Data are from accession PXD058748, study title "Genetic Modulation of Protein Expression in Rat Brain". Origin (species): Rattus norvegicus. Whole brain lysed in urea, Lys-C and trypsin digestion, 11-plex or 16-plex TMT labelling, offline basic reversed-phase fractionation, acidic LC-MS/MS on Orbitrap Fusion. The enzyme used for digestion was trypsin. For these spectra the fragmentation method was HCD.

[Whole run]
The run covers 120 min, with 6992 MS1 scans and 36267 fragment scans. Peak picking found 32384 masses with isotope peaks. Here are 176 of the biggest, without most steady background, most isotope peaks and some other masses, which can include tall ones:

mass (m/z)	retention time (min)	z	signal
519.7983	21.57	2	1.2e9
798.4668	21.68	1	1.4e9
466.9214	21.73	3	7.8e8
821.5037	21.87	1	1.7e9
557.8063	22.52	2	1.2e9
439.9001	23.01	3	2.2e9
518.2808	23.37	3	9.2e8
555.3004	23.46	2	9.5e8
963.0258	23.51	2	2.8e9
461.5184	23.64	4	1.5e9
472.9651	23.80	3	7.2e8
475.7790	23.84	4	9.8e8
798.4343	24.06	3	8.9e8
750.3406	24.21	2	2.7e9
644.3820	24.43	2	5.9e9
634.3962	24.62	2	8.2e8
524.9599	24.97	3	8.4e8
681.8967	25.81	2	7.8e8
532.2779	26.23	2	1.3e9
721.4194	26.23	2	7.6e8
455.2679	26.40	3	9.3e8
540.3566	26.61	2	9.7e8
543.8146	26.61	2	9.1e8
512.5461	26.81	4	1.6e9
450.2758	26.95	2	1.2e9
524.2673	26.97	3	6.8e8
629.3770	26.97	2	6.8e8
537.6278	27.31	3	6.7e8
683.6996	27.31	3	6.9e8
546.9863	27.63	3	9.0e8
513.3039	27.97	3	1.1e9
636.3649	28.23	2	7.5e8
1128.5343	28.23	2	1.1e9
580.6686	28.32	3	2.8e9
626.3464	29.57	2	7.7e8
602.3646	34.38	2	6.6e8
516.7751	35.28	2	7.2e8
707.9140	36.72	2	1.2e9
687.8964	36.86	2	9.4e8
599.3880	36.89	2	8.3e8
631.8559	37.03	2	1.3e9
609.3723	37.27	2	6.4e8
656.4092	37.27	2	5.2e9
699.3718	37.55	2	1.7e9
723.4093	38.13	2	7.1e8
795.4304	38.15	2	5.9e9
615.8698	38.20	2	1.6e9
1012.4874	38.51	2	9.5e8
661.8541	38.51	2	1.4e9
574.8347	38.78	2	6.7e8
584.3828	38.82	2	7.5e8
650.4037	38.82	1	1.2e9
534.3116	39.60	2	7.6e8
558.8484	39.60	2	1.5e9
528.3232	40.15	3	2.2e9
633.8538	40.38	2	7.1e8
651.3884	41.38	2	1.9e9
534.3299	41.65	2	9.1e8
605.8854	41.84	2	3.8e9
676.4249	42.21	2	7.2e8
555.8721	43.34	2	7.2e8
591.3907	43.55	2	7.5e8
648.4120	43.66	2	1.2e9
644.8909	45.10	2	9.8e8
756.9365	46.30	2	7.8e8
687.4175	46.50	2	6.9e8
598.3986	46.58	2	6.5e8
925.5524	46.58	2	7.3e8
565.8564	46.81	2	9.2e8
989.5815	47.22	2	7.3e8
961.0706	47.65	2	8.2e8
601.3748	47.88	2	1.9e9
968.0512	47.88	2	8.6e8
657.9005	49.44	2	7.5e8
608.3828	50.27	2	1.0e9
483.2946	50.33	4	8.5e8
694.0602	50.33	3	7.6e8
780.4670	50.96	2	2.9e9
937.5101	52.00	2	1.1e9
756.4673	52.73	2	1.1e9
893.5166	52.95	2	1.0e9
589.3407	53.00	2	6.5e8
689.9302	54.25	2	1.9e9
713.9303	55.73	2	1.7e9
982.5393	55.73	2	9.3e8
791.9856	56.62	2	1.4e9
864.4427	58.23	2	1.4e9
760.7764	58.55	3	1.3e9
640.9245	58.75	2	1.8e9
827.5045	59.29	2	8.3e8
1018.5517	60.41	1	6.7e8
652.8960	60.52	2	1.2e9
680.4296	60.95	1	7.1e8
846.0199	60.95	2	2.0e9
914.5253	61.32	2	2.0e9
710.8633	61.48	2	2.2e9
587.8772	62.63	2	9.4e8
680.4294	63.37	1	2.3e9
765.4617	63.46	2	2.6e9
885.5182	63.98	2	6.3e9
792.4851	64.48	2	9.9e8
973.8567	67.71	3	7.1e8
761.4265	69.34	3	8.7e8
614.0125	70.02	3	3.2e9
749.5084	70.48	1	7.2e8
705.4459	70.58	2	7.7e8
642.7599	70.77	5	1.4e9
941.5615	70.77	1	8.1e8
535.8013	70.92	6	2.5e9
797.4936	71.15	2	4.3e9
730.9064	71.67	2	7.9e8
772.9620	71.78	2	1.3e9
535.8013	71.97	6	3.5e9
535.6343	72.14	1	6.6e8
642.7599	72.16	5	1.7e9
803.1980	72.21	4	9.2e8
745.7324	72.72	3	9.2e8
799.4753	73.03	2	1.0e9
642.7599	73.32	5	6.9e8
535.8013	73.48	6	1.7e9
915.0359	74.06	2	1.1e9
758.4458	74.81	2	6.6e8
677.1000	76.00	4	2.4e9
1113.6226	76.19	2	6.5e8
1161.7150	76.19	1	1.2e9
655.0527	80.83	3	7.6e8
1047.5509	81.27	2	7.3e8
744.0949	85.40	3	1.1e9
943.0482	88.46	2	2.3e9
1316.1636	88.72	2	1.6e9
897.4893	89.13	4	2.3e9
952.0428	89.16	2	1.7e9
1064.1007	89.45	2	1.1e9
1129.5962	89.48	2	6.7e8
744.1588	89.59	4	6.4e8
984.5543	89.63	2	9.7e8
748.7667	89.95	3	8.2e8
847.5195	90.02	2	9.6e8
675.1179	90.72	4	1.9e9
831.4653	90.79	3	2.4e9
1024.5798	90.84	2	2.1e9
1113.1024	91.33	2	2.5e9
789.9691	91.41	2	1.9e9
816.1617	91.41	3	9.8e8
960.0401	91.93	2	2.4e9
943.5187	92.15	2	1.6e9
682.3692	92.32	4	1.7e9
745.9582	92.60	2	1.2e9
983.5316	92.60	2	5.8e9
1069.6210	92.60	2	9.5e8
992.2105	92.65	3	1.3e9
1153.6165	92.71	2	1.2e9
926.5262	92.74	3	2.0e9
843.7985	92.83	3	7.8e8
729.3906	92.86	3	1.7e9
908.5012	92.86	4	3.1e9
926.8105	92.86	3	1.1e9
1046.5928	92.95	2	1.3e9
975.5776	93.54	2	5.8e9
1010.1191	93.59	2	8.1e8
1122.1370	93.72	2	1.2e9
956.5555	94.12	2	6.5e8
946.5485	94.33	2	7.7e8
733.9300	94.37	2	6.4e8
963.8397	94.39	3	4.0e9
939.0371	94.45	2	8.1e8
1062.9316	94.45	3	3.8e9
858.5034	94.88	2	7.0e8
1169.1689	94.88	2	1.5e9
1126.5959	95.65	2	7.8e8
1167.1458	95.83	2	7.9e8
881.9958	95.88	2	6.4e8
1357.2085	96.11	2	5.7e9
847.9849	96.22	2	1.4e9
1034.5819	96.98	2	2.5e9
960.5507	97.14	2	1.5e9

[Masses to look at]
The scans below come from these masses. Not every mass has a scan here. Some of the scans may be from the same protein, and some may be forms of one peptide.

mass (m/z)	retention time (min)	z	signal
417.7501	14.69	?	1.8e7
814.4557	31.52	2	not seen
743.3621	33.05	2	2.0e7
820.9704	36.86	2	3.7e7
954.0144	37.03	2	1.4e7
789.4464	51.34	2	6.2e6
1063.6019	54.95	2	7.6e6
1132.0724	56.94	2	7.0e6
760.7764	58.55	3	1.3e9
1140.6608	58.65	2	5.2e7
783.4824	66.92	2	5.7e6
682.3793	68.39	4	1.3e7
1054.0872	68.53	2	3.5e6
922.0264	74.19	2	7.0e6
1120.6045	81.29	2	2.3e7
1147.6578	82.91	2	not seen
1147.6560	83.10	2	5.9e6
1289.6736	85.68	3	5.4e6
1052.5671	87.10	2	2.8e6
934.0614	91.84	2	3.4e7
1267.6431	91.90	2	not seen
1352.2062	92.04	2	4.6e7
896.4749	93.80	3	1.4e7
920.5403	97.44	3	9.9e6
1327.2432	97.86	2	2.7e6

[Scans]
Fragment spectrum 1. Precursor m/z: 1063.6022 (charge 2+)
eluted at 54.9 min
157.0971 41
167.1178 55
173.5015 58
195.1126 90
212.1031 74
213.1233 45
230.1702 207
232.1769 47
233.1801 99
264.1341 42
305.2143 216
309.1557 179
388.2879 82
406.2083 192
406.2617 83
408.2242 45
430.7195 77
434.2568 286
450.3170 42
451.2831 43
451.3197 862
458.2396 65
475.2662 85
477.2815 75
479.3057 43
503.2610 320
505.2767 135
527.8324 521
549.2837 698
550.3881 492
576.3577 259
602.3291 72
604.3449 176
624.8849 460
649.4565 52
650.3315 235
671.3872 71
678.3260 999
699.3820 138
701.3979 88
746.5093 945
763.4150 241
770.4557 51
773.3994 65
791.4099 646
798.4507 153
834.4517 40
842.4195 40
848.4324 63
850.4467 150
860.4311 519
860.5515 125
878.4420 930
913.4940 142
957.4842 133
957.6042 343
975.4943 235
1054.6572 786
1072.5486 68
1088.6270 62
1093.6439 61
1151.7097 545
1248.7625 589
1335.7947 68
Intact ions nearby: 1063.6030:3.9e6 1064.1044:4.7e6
Matched peaks: 167.1178 is int PP-CO, 195.1126 is int PP, 212.1031 is int PN, 305.2143 is intact tag, 309.1557 is int PPN, 406.2083 is int PPPN, 406.2617 is a1, 408.2242 is int PNPV, 434.2568 is b1, 451.3197 is y1, 503.2610 is int PPPPN, 505.2767 is int PPNPV, 527.8324 is y7++, 549.2837 is b2, 550.3881 is y2, 576.3577 is y8++, 602.3291 is int PPPNPV, 604.3449 is int PPNPVV, 624.8849 is y9++, 649.4565 is y3, 650.3315 is a3, 678.3260 is b3, 746.5093 is y4, 763.4150 is a4, 773.3994 is b4-H2O, 791.4099 is b4, 850.4467 is a5, 860.4311 is b5-H2O, 860.5515 is y5, 878.4420 is b5, 957.4842 is b6-H2O, 957.6042 is y6, 975.4943 is b6, 1054.6572 is y7, 1072.5486 is b7, 1151.7097 is y8, 1248.7625 is y9, 1335.7947 is y10
Putative peptide: [TMTpro]-EDEISPPPPNPVVK[TMTpro]
Estimated confidence: 0.99
Runners-up: none close

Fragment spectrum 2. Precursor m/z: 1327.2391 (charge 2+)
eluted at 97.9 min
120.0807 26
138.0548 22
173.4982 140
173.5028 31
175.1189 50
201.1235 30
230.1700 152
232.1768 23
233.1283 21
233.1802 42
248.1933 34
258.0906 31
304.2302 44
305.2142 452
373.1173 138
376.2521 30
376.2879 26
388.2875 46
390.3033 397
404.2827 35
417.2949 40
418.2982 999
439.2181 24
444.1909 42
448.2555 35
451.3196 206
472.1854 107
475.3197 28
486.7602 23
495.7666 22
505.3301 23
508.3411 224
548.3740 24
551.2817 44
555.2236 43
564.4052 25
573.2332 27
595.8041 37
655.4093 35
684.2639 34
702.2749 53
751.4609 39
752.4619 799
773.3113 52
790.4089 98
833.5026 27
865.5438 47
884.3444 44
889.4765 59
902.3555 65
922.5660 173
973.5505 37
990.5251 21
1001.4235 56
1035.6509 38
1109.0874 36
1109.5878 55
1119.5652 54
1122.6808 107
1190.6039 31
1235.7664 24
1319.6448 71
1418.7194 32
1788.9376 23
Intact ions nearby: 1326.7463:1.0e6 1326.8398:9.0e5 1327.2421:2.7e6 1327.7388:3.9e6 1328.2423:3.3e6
Matched peaks: 120.0807 is imm(F), 201.1235 is int VT, 258.0906 is int PC[Carbamidomethyl], 305.2142 is intact tag, 373.1173 is int PC[Carbamidomethyl]D, 390.3033 is a1, 418.2982 is b1, 451.3196 is y1, 472.1854 is int PC[Carbamidomethyl]DV, 508.3411 is y2, 573.2332 is int PC[Carbamidomethyl]DVT, 655.4093 is y3, 702.2749 is int PC[Carbamidomethyl]DVTE, 752.4619 is y4, 790.4089 is b4, 865.5438 is y5, 889.4765 is b5, 922.5660 is y6, 990.5251 is b6, 1035.6509 is y7, 1109.5878 is y18-H2O++, 1119.5652 is b7, 1122.6808 is y8, 1190.6039 is b8, 1235.7664 is y9, 1319.6448 is b9, 1418.7194 is b10, 1788.9376 is b14
Putative peptide: [TMTpro]-IPC[Carbamidomethyl]DVTEAEVISLGLPFGK[TMTpro]
Estimated confidence: 0.99
Runners-up: none close

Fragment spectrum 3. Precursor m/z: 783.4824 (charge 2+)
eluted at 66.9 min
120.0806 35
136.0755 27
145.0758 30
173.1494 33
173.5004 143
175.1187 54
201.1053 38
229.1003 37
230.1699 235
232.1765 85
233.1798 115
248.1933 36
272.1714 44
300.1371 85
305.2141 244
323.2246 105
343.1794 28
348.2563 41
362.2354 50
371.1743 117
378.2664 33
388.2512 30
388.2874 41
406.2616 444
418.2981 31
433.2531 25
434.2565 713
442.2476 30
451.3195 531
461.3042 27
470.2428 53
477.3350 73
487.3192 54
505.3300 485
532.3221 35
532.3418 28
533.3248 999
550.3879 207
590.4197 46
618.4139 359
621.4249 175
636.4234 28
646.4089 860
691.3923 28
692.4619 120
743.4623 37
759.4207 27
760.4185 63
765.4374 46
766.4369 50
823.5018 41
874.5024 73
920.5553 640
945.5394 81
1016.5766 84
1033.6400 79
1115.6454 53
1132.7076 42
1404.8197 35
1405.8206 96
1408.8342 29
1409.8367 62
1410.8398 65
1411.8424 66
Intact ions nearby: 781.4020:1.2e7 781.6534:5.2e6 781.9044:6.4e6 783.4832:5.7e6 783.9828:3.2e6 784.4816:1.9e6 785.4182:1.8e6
Matched peaks: 201.1053 is int PM-CO, 229.1003 is int PM, 300.1371 is int PMA, 305.2141 is intact tag, 371.1743 is int PMAA, 406.2616 is a1, 434.2565 is b1, 451.3195 is y1, 470.2428 is int PMAAV, 505.3300 is a2, 533.3248 is b2, 550.3879 is y2, 618.4139 is a3, 621.4249 is y3, 646.4089 is b3, 692.4619 is y4, 743.4623 is b4, 823.5018 is y5, 874.5024 is b5, 920.5553 is y6, 945.5394 is b6, 1016.5766 is b7, 1033.6400 is y7, 1115.6454 is b8, 1132.7076 is y8
Putative peptide: [TMTpro]-EVIPMAAVK[TMTpro]
Estimated confidence: 0.99
Runners-up: none close

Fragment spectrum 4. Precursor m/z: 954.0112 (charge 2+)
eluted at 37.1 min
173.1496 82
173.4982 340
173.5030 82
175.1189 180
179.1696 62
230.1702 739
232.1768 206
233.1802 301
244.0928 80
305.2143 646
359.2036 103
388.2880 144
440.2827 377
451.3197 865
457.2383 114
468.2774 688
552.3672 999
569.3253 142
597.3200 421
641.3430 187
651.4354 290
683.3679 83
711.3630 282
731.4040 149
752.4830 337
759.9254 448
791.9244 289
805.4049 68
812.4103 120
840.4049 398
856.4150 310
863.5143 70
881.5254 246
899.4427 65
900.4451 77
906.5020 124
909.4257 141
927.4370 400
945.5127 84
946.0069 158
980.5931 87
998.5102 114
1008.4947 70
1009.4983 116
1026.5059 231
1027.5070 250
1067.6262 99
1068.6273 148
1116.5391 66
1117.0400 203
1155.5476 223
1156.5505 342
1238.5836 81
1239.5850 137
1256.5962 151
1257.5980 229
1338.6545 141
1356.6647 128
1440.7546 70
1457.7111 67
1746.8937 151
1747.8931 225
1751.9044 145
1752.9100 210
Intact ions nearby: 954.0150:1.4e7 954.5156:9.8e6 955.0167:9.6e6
Matched peaks: 244.0928 is int EN, 305.2143 is intact tag, 440.2827 is a1, 451.3197 is y1, 468.2774 is b1, 552.3672 is y2, 569.3253 is a2, 597.3200 is b2, 651.4354 is y3, 683.3679 is a3, 711.3630 is b3, 752.4830 is y4, 812.4103 is a4, 840.4049 is b4, 863.5143 is y5-H2O, 881.5254 is y5, 899.4427 is a5, 909.4257 is b5-H2O, 927.4370 is b5, 980.5931 is y6, 998.5102 is a6, 1008.4947 is b6-H2O, 1026.5059 is b6, 1027.5070 is b6 M+1, 1067.6262 is y7, 1155.5476 is b7, 1238.5836 is b8-H2O, 1256.5962 is b8, 1257.5980 is b8 M+1
Putative peptide: [TMTpro]-YENESVETVTK[TMTpro]
Estimated confidence: 0.99
Runners-up: none close

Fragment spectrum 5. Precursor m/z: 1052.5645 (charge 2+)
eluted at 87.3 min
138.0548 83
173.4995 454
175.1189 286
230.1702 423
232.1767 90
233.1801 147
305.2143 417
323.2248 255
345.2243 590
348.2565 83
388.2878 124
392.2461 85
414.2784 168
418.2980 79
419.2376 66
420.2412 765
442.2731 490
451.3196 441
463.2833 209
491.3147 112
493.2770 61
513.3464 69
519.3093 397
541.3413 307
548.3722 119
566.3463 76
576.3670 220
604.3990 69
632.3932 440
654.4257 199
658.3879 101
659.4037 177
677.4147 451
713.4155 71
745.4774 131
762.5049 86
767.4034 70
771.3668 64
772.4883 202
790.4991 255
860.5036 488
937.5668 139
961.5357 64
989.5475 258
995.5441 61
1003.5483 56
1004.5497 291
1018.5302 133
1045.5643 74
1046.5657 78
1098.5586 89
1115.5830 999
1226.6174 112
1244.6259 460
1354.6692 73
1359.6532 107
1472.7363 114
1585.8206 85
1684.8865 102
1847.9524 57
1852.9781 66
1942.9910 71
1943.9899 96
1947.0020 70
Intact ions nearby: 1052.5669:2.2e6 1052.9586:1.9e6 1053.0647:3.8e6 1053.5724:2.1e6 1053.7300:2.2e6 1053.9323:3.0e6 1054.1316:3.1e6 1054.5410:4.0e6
Matched peaks: 175.1189 is y1, 305.2143 is intact tag, 345.2243 is y3, 392.2461 is a1, 420.2412 is b1, 491.3147 is a2, 493.2770 is int PPQGL, 519.3093 is b2, 604.3990 is a3, 632.3932 is b3, 745.4774 is b4, 860.5036 is b5, 989.5475 is b6, 1018.5302 is y9, 1098.5586 is y10-NH3, 1115.5830 is y10, 1226.6174 is y11-H2O, 1244.6259 is y11, 1359.6532 is y12, 1472.7363 is y13, 1585.8206 is y14, 1684.8865 is y15
Putative peptide: [TMTpro]-DVLLDEPPQGLYDAVR
Estimated confidence: 0.99
Runners-up: none close

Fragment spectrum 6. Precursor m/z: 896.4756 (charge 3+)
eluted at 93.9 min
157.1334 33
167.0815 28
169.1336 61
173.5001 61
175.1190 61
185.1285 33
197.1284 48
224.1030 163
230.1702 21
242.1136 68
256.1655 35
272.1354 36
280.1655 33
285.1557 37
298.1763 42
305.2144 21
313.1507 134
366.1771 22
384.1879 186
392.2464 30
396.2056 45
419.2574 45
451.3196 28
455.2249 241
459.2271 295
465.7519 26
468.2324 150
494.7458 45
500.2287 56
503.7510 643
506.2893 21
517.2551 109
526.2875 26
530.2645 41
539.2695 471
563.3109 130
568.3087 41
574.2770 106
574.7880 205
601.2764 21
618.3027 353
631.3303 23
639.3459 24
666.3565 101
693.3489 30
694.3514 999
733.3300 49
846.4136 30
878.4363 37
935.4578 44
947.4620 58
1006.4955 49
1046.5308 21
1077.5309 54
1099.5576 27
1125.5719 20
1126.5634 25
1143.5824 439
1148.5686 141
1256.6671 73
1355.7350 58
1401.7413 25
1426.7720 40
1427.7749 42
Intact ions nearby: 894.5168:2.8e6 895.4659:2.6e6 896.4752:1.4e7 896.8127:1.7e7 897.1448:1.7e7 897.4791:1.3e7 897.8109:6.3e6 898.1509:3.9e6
Matched peaks: 157.1334 is int AI-CO, 169.1336 is int PV-CO, 175.1190 is y1, 185.1285 is int AI, 197.1284 is int PV, 224.1030 is int PSG-H2O, 242.1136 is int PSG, 256.1655 is int AAI, 272.1354 is y2-NH3, 280.1655 is int PVT-H2O, 298.1763 is int PVT, 305.2144 is intact tag, 313.1507 is int PSGA, 384.1879 is int PSGAA, 419.2574 is b1, 455.2249 is int PSGAAA, 500.2287 is y4-NH3, 506.2893 is b2, 517.2551 is y4, 526.2875 is int PVTLD, 563.3109 is b3, 601.2764 is y5-NH3, 618.3027 is y5, 666.3565 is a4, 694.3514 is b4, 733.3300 is y6, 846.4136 is y7, 878.4363 is b6, 935.4578 is b7, 947.4620 is y8, 1006.4955 is b8, 1046.5308 is y9, 1077.5309 is b9, 1125.5719 is y10-H2O, 1126.5634 is y10-NH3, 1143.5824 is y10, 1148.5686 is b10, 1256.6671 is y11, 1355.7350 is y12, 1426.7720 is y13, 1427.7749 is y13 M+1
Putative peptide: [TMTpro]-NSGMPSGAAAIAVLPVTLDTPMNR
Estimated confidence: 0.99
Runners-up: none close

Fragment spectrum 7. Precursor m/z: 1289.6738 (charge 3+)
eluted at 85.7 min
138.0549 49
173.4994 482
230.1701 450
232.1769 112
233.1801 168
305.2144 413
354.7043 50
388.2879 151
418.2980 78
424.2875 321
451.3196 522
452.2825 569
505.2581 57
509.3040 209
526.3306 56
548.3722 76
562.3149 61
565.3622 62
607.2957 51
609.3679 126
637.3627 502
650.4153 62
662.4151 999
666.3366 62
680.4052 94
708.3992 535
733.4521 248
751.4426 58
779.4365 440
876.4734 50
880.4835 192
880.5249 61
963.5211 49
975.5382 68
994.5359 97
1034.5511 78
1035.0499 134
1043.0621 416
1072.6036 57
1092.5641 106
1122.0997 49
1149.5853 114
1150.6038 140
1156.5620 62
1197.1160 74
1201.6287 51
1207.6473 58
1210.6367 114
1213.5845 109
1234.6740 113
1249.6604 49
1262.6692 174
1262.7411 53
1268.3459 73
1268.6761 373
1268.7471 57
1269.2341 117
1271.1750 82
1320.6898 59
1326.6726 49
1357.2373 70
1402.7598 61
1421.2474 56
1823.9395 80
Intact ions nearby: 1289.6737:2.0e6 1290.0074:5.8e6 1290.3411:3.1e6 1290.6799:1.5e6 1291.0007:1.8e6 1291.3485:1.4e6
Matched peaks: 305.2144 is intact tag, 424.2875 is a1, 451.3196 is y1, 452.2825 is b1, 509.3040 is b2, 565.3622 is y2, 609.3679 is a3, 637.3627 is b3, 662.4151 is y3, 680.4052 is a4, 708.3992 is b4, 733.4521 is y4, 751.4426 is a5, 779.4365 is b5, 880.4835 is b6, 880.5249 is y5, 963.5211 is b7-CH4SO, 994.5359 is y16++, 1034.5511 is y17-NH3++, 1035.0499 is y17-NH3++ M+1, 1043.0621 is y17++, 1092.5641 is b8-CH4SO, 1122.0997 is y19++, 1149.5853 is b9-CH4SO, 1150.6038 is y20++, 1156.5620 is b8, 1213.5845 is b9, 1234.6740 is y9, 1262.6692 is y23-NH3++, 1268.3459 is prec-CH4SO+++, 1271.1750 is y23++, 1326.6726 is b10, 1402.7598 is y11
Putative peptide: [TMTpro]-FGQAATM[Oxidation]EGIGAIGGTPPAFNRPAPGAEFAPNK[TMTpro]
Estimated confidence: 0.99
Runners-up: none close

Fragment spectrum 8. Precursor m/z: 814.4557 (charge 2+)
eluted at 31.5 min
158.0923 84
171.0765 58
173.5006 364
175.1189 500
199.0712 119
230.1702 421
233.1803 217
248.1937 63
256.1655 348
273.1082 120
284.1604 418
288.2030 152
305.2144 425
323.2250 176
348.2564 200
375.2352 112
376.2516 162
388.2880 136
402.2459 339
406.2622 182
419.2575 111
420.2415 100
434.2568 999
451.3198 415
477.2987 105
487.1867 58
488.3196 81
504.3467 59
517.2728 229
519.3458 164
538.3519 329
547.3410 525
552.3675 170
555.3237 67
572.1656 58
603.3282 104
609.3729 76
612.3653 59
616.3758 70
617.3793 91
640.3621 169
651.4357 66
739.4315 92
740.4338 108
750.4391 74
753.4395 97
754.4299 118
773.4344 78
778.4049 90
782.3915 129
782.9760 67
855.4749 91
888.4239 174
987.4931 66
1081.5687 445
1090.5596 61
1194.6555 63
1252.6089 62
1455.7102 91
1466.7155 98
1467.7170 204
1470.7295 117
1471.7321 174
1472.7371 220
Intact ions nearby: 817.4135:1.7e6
Matched peaks: 305.2144 is intact tag, 406.2622 is a1, 434.2568 is b1, 451.3198 is y1, 519.3458 is a2, 538.3519 is y2, 547.3410 is b2, 754.4299 is y4, 773.4344 is b4, 855.4749 is y5, 1081.5687 is y7, 1090.5596 is b7, 1194.6555 is y8
Putative peptide: [TMTpro]-EIPETTDSK[TMTpro]
Estimated confidence: 0.99
Runners-up: none close
Looks chimeric with: [TMTpro]-ATYVPSADDVQR, 2+, precursor 813.43. Ions: 175.1189 is y1, 402.2459 is y3, 477.2987 is b2, 517.2728 is y4, 640.3621 is b3, 739.4315 is b4

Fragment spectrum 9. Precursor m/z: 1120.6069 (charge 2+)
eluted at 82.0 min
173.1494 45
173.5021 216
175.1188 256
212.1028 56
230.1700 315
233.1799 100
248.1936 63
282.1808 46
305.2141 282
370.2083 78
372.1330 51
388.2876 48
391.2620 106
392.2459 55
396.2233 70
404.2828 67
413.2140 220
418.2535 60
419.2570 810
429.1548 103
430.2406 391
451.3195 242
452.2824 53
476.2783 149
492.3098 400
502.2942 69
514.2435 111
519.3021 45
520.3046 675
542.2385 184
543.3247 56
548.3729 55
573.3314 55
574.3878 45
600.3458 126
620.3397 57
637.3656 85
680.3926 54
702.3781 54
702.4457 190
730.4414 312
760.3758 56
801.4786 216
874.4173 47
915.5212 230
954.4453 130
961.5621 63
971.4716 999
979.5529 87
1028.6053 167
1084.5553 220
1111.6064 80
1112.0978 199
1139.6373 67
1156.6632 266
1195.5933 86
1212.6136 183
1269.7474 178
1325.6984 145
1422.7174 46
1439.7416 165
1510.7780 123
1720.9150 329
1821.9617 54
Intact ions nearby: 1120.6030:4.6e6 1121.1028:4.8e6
Matched peaks: 175.1188 is y1, 212.1028 is int PN, 282.1808 is int PLA, 305.2141 is intact tag, 372.1330 is int PNC[Carbamidomethyl], 391.2620 is a1, 396.2233 is int PLAN, 413.2140 is y4-NH3, 419.2570 is b1, 429.1548 is int PNC[Carbamidomethyl]G, 430.2406 is y4, 492.3098 is a2, 502.2942 is b2-H2O, 520.3046 is b2, 542.2385 is int PNC[Carbamidomethyl]GL, 543.3247 is y5, 600.3458 is y6, 637.3656 is int PLANLQ, 702.4457 is a4, 730.4414 is b4, 760.3758 is y7, 801.4786 is b5, 874.4173 is y8, 915.5212 is b6, 954.4453 is y9-NH3, 971.4716 is y9, 1028.6053 is b7, 1084.5553 is y10, 1111.6064 is prec-H2O++, 1112.0978 is prec-NH3++, 1139.6373 is b8-NH3, 1156.6632 is b8, 1195.5933 is y11-NH3, 1212.6136 is y11, 1269.7474 is b9, 1325.6984 is y12, 1422.7174 is y13-NH3, 1439.7416 is y13, 1510.7780 is y14, 1720.9150 is y16, 1821.9617 is y17
Putative peptide: [TMTpro]-NTPLANLQIPNC[Carbamidomethyl]GLPSAR
Estimated confidence: 0.99
Runners-up: none close

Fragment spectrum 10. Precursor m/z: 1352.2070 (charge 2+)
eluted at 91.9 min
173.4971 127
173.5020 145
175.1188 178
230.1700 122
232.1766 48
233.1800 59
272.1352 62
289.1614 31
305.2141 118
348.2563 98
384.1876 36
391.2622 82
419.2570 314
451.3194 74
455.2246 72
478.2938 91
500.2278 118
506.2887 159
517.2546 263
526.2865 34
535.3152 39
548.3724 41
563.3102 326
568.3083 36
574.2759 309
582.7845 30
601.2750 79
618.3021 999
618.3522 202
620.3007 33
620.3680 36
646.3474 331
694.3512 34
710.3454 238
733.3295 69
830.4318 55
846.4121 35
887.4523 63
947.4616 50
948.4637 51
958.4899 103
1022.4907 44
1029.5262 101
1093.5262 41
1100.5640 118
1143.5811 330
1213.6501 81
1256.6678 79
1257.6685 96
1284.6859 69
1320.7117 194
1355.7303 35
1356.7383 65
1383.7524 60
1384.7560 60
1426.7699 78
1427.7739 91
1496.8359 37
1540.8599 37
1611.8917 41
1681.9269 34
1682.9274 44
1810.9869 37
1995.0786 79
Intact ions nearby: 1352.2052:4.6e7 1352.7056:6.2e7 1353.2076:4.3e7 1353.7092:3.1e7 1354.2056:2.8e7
Compared with scan 6, this peptide measures about 15.99 Da heavier. Shared peaks include that scan's y5, y6, y7, y8, y10, y11, y12 and y13. Shifted by that mass: that scan's b4 to 710.3454, b8 to 1022.4907, b9 to 1093.5262.
Matched peaks: 175.1188 is y1, 272.1352 is y2-NH3, 289.1614 is y2, 305.2141 is intact tag, 384.1876 is int PSGAA, 391.2622 is a1, 419.2570 is b1, 455.2246 is int PSGAAA, 478.2938 is a2, 500.2278 is y4-NH3, 506.2887 is b2, 517.2546 is y4, 526.2865 is int PVTLD, 535.3152 is a3, 563.3102 is b3, 601.2750 is y5-NH3, 618.3021 is y5, 646.3474 is b4-CH4SO, 710.3454 is b4, 733.3295 is y6, 830.4318 is b6-CH4SO, 846.4121 is y7, 887.4523 is b7-CH4SO, 947.4616 is y8, 948.4637 is y8 M+1, 958.4899 is b8-CH4SO, 1022.4907 is b8, 1029.5262 is b9-CH4SO, 1093.5262 is b9, 1100.5640 is b10-CH4SO, 1143.5811 is y10, 1213.6501 is b11-CH4SO, 1256.6678 is y11, 1257.6685 is y11 M+1, 1284.6859 is b12-CH4SO, 1355.7303 is y12, 1383.7524 is b13-CH4SO, 1384.7560 is b13-CH4SO M+1, 1426.7699 is y13, 1427.7739 is y13 M+1, 1496.8359 is b14-CH4SO, 1681.9269 is y16, 1682.9274 is y16 M+1
Putative peptide: [TMTpro]-NSGM[Oxidation]PSGAAAIAVLPVTLDTPMNR
Estimated confidence: 0.99
Runners-up: none close

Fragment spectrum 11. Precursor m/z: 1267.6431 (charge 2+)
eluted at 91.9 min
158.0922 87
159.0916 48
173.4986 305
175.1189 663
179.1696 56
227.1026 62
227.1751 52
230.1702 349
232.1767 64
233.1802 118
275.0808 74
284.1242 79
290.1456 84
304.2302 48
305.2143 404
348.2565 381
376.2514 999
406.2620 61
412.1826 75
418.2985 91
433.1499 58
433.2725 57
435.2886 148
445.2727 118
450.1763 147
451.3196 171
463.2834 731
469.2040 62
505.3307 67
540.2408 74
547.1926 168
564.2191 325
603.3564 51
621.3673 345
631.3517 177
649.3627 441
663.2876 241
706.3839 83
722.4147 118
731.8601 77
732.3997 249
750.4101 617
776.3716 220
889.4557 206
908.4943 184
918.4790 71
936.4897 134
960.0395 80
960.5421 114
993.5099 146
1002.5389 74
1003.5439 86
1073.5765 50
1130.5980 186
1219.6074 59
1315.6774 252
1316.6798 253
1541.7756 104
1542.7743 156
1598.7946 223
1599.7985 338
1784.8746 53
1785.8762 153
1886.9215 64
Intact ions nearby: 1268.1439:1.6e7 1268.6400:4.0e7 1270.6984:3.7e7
Matched peaks: 158.0922 is y1-NH3, 159.0916 is imm(W), 175.1189 is y1, 227.1026 is int PE, 227.1751 is int IL, 275.0808 is int NC[Carbamidomethyl], 284.1242 is int GPE, 290.1456 is y2, 305.2143 is intact tag, 348.2565 is a1, 376.2514 is b1, 412.1826 is int PEGQ, 433.1499 is y3-NH3, 435.2886 is a2, 445.2727 is b2-H2O, 450.1763 is y3, 463.2834 is b2, 469.2040 is int PEGQG, 540.2408 is int PEGQGA, 547.1926 is y4-NH3, 564.2191 is y4, 621.3673 is a3, 631.3517 is b3-H2O, 649.3627 is b3, 663.2876 is y5, 722.4147 is a4, 732.3997 is b4-H2O, 750.4101 is b4, 776.3716 is y6, 889.4557 is y7, 908.4943 is a5, 918.4790 is b5-H2O, 936.4897 is b5, 993.5099 is b6, 1002.5389 is y8, 1003.5439 is y8 M+1, 1073.5765 is y9, 1130.5980 is y10, 1219.6074 is b8, 1315.6774 is y12, 1316.6798 is y12 M+1, 1541.7756 is y14, 1542.7743 is y14 M+1, 1598.7946 is y15, 1599.7985 is y15 M+1, 1784.8746 is y16
Putative peptide: [TMTpro]-ASWTWGPEGQGAILLVNC[Carbamidomethyl]DR
Estimated confidence: 0.99
Runners-up: none close

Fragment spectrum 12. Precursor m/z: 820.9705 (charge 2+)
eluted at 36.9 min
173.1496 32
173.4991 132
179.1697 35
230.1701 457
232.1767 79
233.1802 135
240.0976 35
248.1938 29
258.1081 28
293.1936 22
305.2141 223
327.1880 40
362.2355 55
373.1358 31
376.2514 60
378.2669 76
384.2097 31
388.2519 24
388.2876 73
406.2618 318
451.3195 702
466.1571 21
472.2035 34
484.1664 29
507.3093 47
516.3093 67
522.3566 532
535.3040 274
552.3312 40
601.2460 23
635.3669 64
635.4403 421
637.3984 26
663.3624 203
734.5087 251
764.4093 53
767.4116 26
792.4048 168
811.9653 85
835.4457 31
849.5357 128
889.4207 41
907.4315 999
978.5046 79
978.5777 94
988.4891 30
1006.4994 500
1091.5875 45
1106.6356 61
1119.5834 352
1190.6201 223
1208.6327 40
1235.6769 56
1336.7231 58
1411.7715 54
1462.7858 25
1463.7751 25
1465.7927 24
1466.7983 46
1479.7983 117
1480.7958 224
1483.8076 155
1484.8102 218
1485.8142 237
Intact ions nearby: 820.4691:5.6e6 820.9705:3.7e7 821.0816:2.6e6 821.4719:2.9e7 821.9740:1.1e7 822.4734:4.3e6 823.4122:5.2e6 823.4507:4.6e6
Matched peaks: 240.0976 is int EQ-H2O, 258.1081 is int EQ, 305.2141 is intact tag, 373.1358 is int QED, 378.2669 is a1, 406.2618 is b1, 451.3195 is y1, 472.2035 is int QEDV, 507.3093 is a2, 522.3566 is y2, 535.3040 is b2, 635.3669 is a3, 635.4403 is y3, 663.3624 is b3, 734.5087 is y4, 764.4093 is a4, 792.4048 is b4, 811.9653 is prec-H2O++, 849.5357 is y5, 889.4207 is b5-H2O, 907.4315 is b5, 978.5046 is a6, 978.5777 is y6, 988.4891 is b6-H2O, 1006.4994 is b6, 1091.5875 is a7, 1106.6356 is y7, 1119.5834 is b7, 1190.6201 is b8, 1235.6769 is y8
Putative peptide: [TMTpro]-TEQEDVLAK[TMTpro]
Estimated confidence: 0.99
Runners-up: none close

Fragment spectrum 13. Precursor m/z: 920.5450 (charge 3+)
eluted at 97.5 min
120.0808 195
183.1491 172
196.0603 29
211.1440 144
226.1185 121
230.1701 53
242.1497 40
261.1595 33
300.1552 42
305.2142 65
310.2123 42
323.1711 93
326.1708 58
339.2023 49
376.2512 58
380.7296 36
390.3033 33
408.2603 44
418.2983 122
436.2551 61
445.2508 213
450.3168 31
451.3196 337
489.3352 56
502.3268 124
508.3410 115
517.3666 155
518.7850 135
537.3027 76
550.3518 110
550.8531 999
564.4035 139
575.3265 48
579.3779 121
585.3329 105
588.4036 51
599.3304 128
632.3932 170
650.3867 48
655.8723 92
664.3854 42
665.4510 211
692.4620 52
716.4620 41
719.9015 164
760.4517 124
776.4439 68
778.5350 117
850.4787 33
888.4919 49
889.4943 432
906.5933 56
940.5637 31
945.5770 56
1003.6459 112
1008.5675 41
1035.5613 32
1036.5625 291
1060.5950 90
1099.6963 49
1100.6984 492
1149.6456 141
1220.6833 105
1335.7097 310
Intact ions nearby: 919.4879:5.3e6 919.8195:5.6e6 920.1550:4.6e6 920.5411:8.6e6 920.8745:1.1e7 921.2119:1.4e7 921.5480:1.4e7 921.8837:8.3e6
Matched peaks: 120.0808 is imm(F), 242.1497 is int LAG, 305.2142 is intact tag, 376.2512 is b1, 451.3196 is y1, 489.3352 is b2, 508.3410 is y2, 579.3779 is y3, 588.4036 is b3, 599.3304 is b8++, 655.8723 is b9++, 692.4620 is y4, 716.4620 is b4, 719.9015 is b10++, 776.4439 is b11++, 945.5770 is b6, 1060.5950 is b7
Putative peptide: [TMTpro]-ALVQTQDHLQLFLQQLAGK[TMTpro]
Estimated confidence: 0.90
Runners-up: none close

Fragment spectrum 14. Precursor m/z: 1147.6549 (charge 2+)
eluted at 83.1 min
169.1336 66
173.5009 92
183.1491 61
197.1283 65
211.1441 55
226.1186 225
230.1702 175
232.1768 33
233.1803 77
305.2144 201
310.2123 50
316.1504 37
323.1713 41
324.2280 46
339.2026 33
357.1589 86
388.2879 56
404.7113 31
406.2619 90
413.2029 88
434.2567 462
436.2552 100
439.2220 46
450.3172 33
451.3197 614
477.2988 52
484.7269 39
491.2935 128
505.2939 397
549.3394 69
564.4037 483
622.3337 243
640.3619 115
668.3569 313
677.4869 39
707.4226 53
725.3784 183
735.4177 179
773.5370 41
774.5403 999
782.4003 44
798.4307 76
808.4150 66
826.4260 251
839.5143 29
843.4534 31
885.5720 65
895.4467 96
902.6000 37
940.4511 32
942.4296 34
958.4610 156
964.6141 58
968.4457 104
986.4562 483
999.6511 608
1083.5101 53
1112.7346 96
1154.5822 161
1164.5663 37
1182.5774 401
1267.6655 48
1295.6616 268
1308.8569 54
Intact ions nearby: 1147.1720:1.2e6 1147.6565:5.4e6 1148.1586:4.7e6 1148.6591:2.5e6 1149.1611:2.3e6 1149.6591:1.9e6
Matched peaks: 169.1336 is int PV-CO, 183.1491 is int LP-CO, 197.1283 is int PV, 211.1441 is int LP, 226.1186 is int PQ, 305.2144 is intact tag, 310.2123 is int PVL, 323.1713 is int PQP, 324.2280 is int PIL, 339.2026 is int LPQ, 357.1589 is int C[Carbamidomethyl]PV, 406.2619 is a1, 434.2567 is b1, 436.2552 is int LPQP, 451.3197 is y1, 477.2988 is a2, 505.2939 is b2, 549.3394 is int PQPIL, 564.4037 is y2, 640.3619 is a3, 668.3569 is b3, 677.4869 is y3, 725.3784 is b4, 774.5403 is y4, 798.4307 is a5, 808.4150 is b5-H2O, 826.4260 is b5, 885.5720 is y5-NH3, 902.6000 is y5, 958.4610 is a6, 968.4457 is b6-H2O, 986.4562 is b6, 999.6511 is y6, 1083.5101 is b7, 1112.7346 is y7, 1154.5822 is a8, 1164.5663 is b8-H2O, 1182.5774 is b8, 1267.6655 is a9, 1295.6616 is b9, 1308.8569 is y9
Putative peptide: [TMTpro]-EAYGTC[Carbamidomethyl]PVLPQPILK[TMTpro]
Estimated confidence: 0.99
Runners-up: none close

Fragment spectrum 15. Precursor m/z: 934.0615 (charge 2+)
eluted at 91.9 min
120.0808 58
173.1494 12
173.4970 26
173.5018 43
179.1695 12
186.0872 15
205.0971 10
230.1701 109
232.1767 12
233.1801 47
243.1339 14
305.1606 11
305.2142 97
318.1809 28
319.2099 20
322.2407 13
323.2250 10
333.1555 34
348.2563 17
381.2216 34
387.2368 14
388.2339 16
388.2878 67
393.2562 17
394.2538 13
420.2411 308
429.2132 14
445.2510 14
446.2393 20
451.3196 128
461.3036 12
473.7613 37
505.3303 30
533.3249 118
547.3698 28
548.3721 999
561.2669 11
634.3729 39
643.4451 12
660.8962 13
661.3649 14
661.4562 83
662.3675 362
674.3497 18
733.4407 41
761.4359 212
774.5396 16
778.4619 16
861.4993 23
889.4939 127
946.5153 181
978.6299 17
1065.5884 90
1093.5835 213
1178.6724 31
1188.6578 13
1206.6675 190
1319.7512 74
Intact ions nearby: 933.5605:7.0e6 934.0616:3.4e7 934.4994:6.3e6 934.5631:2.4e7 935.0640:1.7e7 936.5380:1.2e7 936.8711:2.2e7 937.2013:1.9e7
Matched peaks: 120.0808 is imm(F), 186.0872 is int QG, 205.0971 is int GF, 243.1339 is int IE, 305.2142 is intact tag, 318.1809 is int GFL, 333.1555 is int QGF, 420.2411 is b1, 446.2393 is int QGFL, 451.3196 is y1, 461.3036 is y5++, 505.3303 is a2, 533.3249 is b2, 548.3721 is y2, 634.3729 is a3, 643.4451 is y3-H2O, 661.4562 is y3, 662.3675 is b3, 733.4407 is a4, 761.4359 is b4, 774.5396 is y4, 861.4993 is a5, 889.4939 is b5, 946.5153 is b6, 978.6299 is y6, 1065.5884 is a7, 1093.5835 is b7, 1178.6724 is a8, 1188.6578 is b8-H2O, 1206.6675 is b8, 1319.7512 is b9
Putative peptide: [TMTpro]-DIEVQGFLIPK[TMTpro]
Estimated confidence: 0.99
Runners-up: none close

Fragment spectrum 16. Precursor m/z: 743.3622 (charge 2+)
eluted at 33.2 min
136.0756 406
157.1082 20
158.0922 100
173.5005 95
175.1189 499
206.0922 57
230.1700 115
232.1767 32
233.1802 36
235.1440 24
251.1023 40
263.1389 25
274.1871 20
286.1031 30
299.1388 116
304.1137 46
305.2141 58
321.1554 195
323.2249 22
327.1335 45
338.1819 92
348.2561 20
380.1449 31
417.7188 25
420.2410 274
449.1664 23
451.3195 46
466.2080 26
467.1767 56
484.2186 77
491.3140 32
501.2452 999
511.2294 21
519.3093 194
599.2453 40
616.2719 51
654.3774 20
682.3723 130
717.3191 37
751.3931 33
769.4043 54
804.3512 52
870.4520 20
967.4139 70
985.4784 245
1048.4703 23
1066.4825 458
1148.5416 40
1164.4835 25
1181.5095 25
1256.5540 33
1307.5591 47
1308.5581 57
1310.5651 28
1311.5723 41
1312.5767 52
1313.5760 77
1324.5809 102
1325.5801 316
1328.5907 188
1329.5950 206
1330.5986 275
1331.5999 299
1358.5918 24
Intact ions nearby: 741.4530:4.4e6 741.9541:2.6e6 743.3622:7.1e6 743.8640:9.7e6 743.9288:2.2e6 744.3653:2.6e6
Matched peaks: 136.0756 is imm(Y), 157.1082 is y1-H2O, 158.0922 is y1-NH3, 175.1189 is y1, 235.1440 is int VY-CO, 251.1023 is int YS, 263.1389 is int VY, 286.1031 is int STD-H2O, 299.1388 is int YY-CO, 304.1137 is int STD, 305.2141 is intact tag, 321.1554 is y2-NH3, 327.1335 is int YY, 338.1819 is y2, 380.1449 is int TDY, 420.2410 is b1, 467.1767 is int YSTD, 491.3140 is a2, 501.2452 is y3, 519.3093 is b2, 599.2453 is y4-NH3, 616.2719 is y4, 654.3774 is a3, 682.3723 is b3, 717.3191 is y5, 751.3931 is b4-H2O, 769.4043 is b4, 804.3512 is y6, 870.4520 is b5, 967.4139 is y7, 985.4784 is b6, 1048.4703 is y8-H2O, 1066.4825 is y8, 1148.5416 is b7
Putative peptide: [TMTpro]-DVYSTDYYR
Estimated confidence: 0.99
Runners-up: none close

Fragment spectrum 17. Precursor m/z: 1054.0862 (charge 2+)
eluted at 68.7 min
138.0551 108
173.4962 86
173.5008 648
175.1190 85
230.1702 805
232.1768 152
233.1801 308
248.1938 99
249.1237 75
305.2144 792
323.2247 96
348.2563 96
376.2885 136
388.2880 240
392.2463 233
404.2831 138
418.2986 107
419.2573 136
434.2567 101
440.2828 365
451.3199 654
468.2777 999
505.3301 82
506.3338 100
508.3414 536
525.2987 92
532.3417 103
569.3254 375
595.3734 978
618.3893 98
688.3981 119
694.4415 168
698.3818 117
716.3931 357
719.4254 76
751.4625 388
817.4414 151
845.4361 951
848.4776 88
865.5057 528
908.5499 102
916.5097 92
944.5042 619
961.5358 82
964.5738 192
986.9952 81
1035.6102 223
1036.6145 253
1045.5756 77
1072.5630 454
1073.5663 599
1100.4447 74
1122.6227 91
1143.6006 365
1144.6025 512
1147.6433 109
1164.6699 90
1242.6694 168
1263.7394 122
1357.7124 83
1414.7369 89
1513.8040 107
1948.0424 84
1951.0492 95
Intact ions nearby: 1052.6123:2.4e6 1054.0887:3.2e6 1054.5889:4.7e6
Matched peaks: 249.1237 is int TF, 305.2144 is intact tag, 440.2828 is a1, 451.3199 is y1, 468.2777 is b1, 508.3414 is y2, 569.3254 is b2, 595.3734 is y3, 688.3981 is a3, 694.4415 is y4, 698.3818 is b3-H2O, 716.3931 is b3, 751.4625 is y5, 817.4414 is a4, 845.4361 is b4, 848.4776 is y6-NH3, 865.5057 is y6, 916.5097 is a5, 944.5042 is b5, 964.5738 is y7, 1035.6102 is y8, 1036.6145 is y8 M+1, 1045.5756 is prec-NH3++, 1072.5630 is b6, 1073.5663 is b6 M+1, 1143.6006 is b7, 1144.6025 is b7 M+1, 1242.6694 is b8
Putative peptide: [TMTpro]-YTFEVQAVNGVSGK[TMTpro]
Estimated confidence: 0.99
Runners-up: none close

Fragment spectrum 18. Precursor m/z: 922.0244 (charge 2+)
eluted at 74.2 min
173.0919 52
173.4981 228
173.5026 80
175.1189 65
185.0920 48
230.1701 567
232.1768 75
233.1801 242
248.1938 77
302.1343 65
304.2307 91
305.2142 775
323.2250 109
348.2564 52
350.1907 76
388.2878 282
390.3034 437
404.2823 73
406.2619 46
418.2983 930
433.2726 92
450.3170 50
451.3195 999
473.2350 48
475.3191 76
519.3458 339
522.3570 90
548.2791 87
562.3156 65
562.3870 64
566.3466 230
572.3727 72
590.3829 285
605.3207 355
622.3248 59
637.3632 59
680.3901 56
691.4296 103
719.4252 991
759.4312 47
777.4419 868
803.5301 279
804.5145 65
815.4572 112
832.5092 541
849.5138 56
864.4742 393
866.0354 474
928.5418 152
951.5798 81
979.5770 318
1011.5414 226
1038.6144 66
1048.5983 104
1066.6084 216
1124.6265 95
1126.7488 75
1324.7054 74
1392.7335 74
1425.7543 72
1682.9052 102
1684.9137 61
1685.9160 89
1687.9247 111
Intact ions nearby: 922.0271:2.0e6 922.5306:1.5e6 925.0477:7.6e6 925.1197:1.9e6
Matched peaks: 173.0919 is int TA, 185.0920 is int SP, 302.1343 is int TAE, 305.2142 is intact tag, 390.3034 is a1, 418.2983 is b1, 451.3195 is y1, 519.3458 is b2, 562.3870 is a3, 566.3466 is y2, 572.3727 is b3-H2O, 590.3829 is b3, 680.3901 is y3, 691.4296 is a4, 719.4252 is b4, 759.4312 is y4-H2O, 777.4419 is y4, 804.5145 is a5, 832.5092 is b5, 864.4742 is y5, 951.5798 is a6, 979.5770 is b6, 1011.5414 is y6, 1038.6144 is a7, 1048.5983 is b7-H2O, 1066.6084 is b7, 1124.6265 is y7, 1324.7054 is y9, 1392.7335 is b10, 1425.7543 is y10
Putative peptide: [TMTpro]-ITAEIFSPNDK[TMTpro]
Estimated confidence: 0.99
Runners-up: none close

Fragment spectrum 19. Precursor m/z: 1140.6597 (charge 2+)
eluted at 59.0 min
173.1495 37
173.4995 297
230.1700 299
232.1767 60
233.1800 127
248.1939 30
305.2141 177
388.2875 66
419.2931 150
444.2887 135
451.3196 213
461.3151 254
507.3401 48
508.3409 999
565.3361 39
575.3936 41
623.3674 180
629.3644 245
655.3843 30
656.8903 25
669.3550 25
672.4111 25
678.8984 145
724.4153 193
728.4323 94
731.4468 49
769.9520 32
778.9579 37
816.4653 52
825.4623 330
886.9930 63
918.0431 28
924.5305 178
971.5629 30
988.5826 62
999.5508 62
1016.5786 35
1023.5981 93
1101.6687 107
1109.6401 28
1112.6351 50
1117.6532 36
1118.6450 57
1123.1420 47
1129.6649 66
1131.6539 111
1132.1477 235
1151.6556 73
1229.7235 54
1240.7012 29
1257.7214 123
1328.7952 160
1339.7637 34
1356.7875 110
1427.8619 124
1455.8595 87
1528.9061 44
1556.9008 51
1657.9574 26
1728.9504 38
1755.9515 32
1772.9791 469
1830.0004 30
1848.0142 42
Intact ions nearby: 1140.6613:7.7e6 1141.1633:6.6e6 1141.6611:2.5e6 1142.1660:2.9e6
Matched peaks: 305.2141 is intact tag, 451.3196 is y1, 461.3151 is b1, 508.3409 is y2, 565.3361 is b8++, 623.3674 is y3, 629.3644 is b9++, 655.3843 is b3-NH3, 672.4111 is b3, 678.8984 is b10++, 724.4153 is y4, 728.4323 is b11++, 769.9520 is b12-H2O++, 778.9579 is b12++, 816.4653 is b5, 825.4623 is y5, 886.9930 is b14++, 924.5305 is y6, 988.5826 is a7, 999.5508 is b7-NH3, 1016.5786 is b7, 1023.5981 is y7, 1101.6687 is a8, 1112.6351 is b8-NH3, 1129.6649 is b8, 1131.6539 is prec-H2O++, 1132.1477 is prec-NH3++, 1151.6556 is y8, 1229.7235 is a9, 1240.7012 is b9-NH3, 1257.7214 is b9, 1328.7952 is a10, 1339.7637 is b10-NH3, 1356.7875 is b10, 1427.8619 is a11, 1455.8595 is b11, 1528.9061 is a12, 1556.9008 is b12, 1657.9574 is b13, 1755.9515 is b14-NH3, 1772.9791 is b14, 1830.0004 is b15
Putative peptide: [TMTpro]-RPNSGSLIQVVTTDGK[TMTpro]
Estimated confidence: 0.99
Runners-up: none close

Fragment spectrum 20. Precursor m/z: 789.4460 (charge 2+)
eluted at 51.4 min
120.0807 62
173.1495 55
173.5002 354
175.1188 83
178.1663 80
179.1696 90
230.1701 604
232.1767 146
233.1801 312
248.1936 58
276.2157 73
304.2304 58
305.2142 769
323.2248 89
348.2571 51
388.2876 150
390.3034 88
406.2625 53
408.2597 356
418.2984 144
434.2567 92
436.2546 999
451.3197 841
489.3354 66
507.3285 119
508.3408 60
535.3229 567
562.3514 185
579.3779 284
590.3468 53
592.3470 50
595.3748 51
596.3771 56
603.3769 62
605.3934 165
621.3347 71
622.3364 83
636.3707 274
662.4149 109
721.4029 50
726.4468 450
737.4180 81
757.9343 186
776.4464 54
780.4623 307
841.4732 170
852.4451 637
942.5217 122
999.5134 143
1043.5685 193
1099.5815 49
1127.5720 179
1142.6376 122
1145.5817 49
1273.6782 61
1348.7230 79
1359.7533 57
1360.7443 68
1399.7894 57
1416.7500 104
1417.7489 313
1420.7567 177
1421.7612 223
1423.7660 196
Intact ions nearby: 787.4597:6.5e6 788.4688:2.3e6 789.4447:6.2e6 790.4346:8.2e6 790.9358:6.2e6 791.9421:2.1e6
Matched peaks: 120.0807 is imm(F), 305.2142 is intact tag, 408.2597 is a1, 436.2546 is b1, 451.3197 is y1, 507.3285 is a2, 535.3229 is b2, 562.3514 is y2-NH3, 579.3779 is y2, 636.3707 is b3, 726.4468 is y3, 737.4180 is b4, 841.4732 is y4, 852.4451 is b5, 942.5217 is y5, 999.5134 is b6, 1043.5685 is y6, 1099.5815 is a7, 1127.5720 is b7, 1142.6376 is y7
Putative peptide: [TMTpro]-MVTTDFQK[TMTpro]
Estimated confidence: 0.99
Runners-up: none close

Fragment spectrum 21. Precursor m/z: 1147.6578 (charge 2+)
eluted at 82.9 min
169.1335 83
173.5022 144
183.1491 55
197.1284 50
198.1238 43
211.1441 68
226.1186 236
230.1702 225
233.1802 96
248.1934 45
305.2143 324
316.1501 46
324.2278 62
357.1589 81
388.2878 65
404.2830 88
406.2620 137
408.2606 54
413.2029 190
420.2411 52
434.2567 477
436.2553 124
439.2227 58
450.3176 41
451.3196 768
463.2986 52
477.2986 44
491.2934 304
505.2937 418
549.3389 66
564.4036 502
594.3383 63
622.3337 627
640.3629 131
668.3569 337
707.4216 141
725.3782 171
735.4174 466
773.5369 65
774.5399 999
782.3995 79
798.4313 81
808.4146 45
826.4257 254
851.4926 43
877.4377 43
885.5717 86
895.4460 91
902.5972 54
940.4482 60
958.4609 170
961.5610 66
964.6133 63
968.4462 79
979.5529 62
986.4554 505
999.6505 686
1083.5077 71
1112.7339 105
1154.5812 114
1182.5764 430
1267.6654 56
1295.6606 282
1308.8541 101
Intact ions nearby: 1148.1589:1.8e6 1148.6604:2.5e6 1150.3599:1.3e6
The same precursor as scan 14 and at about the same time. The peaks in common include scan 14's b9, y1, y2, y4, y5, y6, y7 and y9.
Matched peaks: 169.1335 is int PV-CO, 183.1491 is int LP-CO, 197.1284 is int PV, 198.1238 is int PQ-CO, 211.1441 is int LP, 226.1186 is int PQ, 305.2143 is intact tag, 324.2278 is int PIL, 357.1589 is int C[Carbamidomethyl]PV, 406.2620 is a1, 434.2567 is b1, 436.2553 is int LPQP, 451.3196 is y1, 477.2986 is a2, 505.2937 is b2, 549.3389 is int PQPIL, 564.4036 is y2, 640.3629 is a3, 668.3569 is b3, 725.3782 is b4, 774.5399 is y4, 798.4313 is a5, 808.4146 is b5-H2O, 826.4257 is b5, 885.5717 is y5-NH3, 902.5972 is y5, 958.4609 is a6, 968.4462 is b6-H2O, 986.4554 is b6, 999.6505 is y6, 1083.5077 is b7, 1112.7339 is y7, 1154.5812 is a8, 1182.5764 is b8, 1267.6654 is a9, 1295.6606 is b9, 1308.8541 is y9
Putative peptide: [TMTpro]-EAYGTC[Carbamidomethyl]PVLPQPILK[TMTpro]
Estimated confidence: 0.99
Runners-up: none close

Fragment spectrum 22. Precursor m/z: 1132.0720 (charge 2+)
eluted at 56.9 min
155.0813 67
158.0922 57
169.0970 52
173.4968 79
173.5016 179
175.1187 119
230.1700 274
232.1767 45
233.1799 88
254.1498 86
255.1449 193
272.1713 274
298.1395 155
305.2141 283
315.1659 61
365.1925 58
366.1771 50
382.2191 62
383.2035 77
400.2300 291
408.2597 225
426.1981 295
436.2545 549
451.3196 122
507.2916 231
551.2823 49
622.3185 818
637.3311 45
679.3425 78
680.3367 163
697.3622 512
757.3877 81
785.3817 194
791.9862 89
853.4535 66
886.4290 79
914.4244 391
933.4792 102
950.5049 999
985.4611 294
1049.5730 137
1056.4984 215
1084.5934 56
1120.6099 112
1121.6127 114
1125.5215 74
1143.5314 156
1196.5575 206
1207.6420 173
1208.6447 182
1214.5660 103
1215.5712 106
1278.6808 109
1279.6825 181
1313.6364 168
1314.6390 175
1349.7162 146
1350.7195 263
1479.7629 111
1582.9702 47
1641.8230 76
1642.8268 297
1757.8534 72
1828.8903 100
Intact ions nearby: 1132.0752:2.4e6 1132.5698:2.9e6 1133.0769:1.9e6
Matched peaks: 155.0813 is int PG, 158.0922 is y1-NH3, 169.0970 is int PA, 175.1187 is y1, 254.1498 is int VPG, 255.1449 is y2-NH3, 272.1713 is y2, 298.1395 is int PAE, 305.2141 is intact tag, 382.2191 is y3-H2O, 383.2035 is y3-NH3, 400.2300 is y3, 408.2597 is a1, 426.1981 is int PAEQ, 436.2545 is b1, 507.2916 is b2, 551.2823 is int PGVPAE, 622.3185 is b3, 680.3367 is y6-NH3, 697.3622 is y6, 757.3877 is a4, 785.3817 is b4, 853.4535 is y8, 886.4290 is a5, 914.4244 is b5, 933.4792 is y9-NH3, 950.5049 is y9, 985.4611 is b6, 1049.5730 is y10, 1056.4984 is b7, 1120.6099 is y11, 1121.6127 is y11 M+1, 1125.5215 is b8-H2O, 1143.5314 is b8, 1196.5575 is b9-H2O, 1207.6420 is y12, 1208.6447 is y12 M+1, 1214.5660 is b9, 1215.5712 is b9 M+1, 1278.6808 is y13, 1313.6364 is b10, 1314.6390 is b10 M+1, 1349.7162 is y14, 1641.8230 is y16
Putative peptide: [TMTpro]-MADYEAASAVPGVPAEQPR
Estimated confidence: 0.99
Runners-up: none close

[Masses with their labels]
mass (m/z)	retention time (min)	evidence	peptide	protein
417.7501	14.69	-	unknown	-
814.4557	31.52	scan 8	[TMTpro]-EIPETTDSK[TMTpro]	Htatsf1
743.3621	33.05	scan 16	[TMTpro]-DVYSTDYYR	Ntrk2 (or a close relative)
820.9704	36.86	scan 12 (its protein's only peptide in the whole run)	[TMTpro]-TEQEDVLAK[TMTpro]	Pde4d (rests on one peptide)
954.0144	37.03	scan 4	[TMTpro]-YENESVETVTK[TMTpro]	Krt222
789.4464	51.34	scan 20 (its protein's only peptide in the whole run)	[TMTpro]-MVTTDFQK[TMTpro]	Psmb3 (rests on one peptide)
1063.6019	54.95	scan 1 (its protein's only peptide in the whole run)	[TMTpro]-EDEISPPPPNPVVK[TMTpro]	Prkar1a (rests on one peptide)
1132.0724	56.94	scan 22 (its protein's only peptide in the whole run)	[TMTpro]-MADYEAASAVPGVPAEQPR	Timm10b (rests on one peptide)
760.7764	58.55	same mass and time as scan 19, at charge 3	[TMTpro]-RPNSGSLIQVVTTDGK[TMTpro]	Qdpr
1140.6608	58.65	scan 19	[TMTpro]-RPNSGSLIQVVTTDGK[TMTpro]	Qdpr
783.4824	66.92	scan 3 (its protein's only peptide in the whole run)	[TMTpro]-EVIPMAAVK[TMTpro]	Bcl2l1 (rests on one peptide)
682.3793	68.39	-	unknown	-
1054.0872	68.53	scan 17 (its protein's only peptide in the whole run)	[TMTpro]-YTFEVQAVNGVSGK[TMTpro]	Ephb3 (rests on one peptide)
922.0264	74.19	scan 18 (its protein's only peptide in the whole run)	[TMTpro]-ITAEIFSPNDK[TMTpro]	Osbpl9 (rests on one peptide)
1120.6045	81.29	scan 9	[TMTpro]-NTPLANLQIPNC[Carbamidomethyl]GLPSAR	Ntrk2
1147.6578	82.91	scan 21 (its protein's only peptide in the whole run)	[TMTpro]-EAYGTC[Carbamidomethyl]PVLPQPILK[TMTpro]	Araf (rests on one peptide)
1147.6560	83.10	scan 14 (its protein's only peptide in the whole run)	[TMTpro]-EAYGTC[Carbamidomethyl]PVLPQPILK[TMTpro]	Araf (rests on one peptide)
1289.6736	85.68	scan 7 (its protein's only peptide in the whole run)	[TMTpro]-FGQAATM[Oxidation]EGIGAIGGTPPAFNRPAPGAEFAPNK[TMTpro]	Nono (rests on one peptide)
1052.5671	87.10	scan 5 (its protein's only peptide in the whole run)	[TMTpro]-DVLLDEPPQGLYDAVR	Slc18a3 (rests on one peptide)
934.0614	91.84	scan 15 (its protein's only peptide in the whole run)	[TMTpro]-DIEVQGFLIPK[TMTpro]	Cyp2d3 (or a close relative) (rests on one peptide)
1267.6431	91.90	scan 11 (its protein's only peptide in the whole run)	[TMTpro]-ASWTWGPEGQGAILLVNC[Carbamidomethyl]DR	Padi2 (rests on one peptide)
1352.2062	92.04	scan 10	[TMTpro]-NSGM[Oxidation]PSGAAAIAVLPVTLDTPMNR	Qdpr
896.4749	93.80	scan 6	[TMTpro]-NSGMPSGAAAIAVLPVTLDTPMNR	Qdpr
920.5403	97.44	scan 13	[TMTpro]-ALVQTQDHLQLFLQQLAGK[TMTpro]	Emc1
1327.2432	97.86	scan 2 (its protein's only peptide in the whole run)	[TMTpro]-IPC[Carbamidomethyl]DVTEAEVISLGLPFGK[TMTpro]	Ptbp3 (rests on one peptide)

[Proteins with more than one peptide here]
- Scans 6, 10 and 19: 2 peptides of Dihydropteridine reductase (Qdpr, P11348). These scans cover residues 165-188 and 218-233 of its 241 residues.
- Scans 9 and 16: 2 peptides of BDNF/NT-3 growth factors receptor (Ntrk2, Q63604). These scans cover residues 183-200 and 699-707 of its 821 residues. 1 of the peptides could also come from a close relative.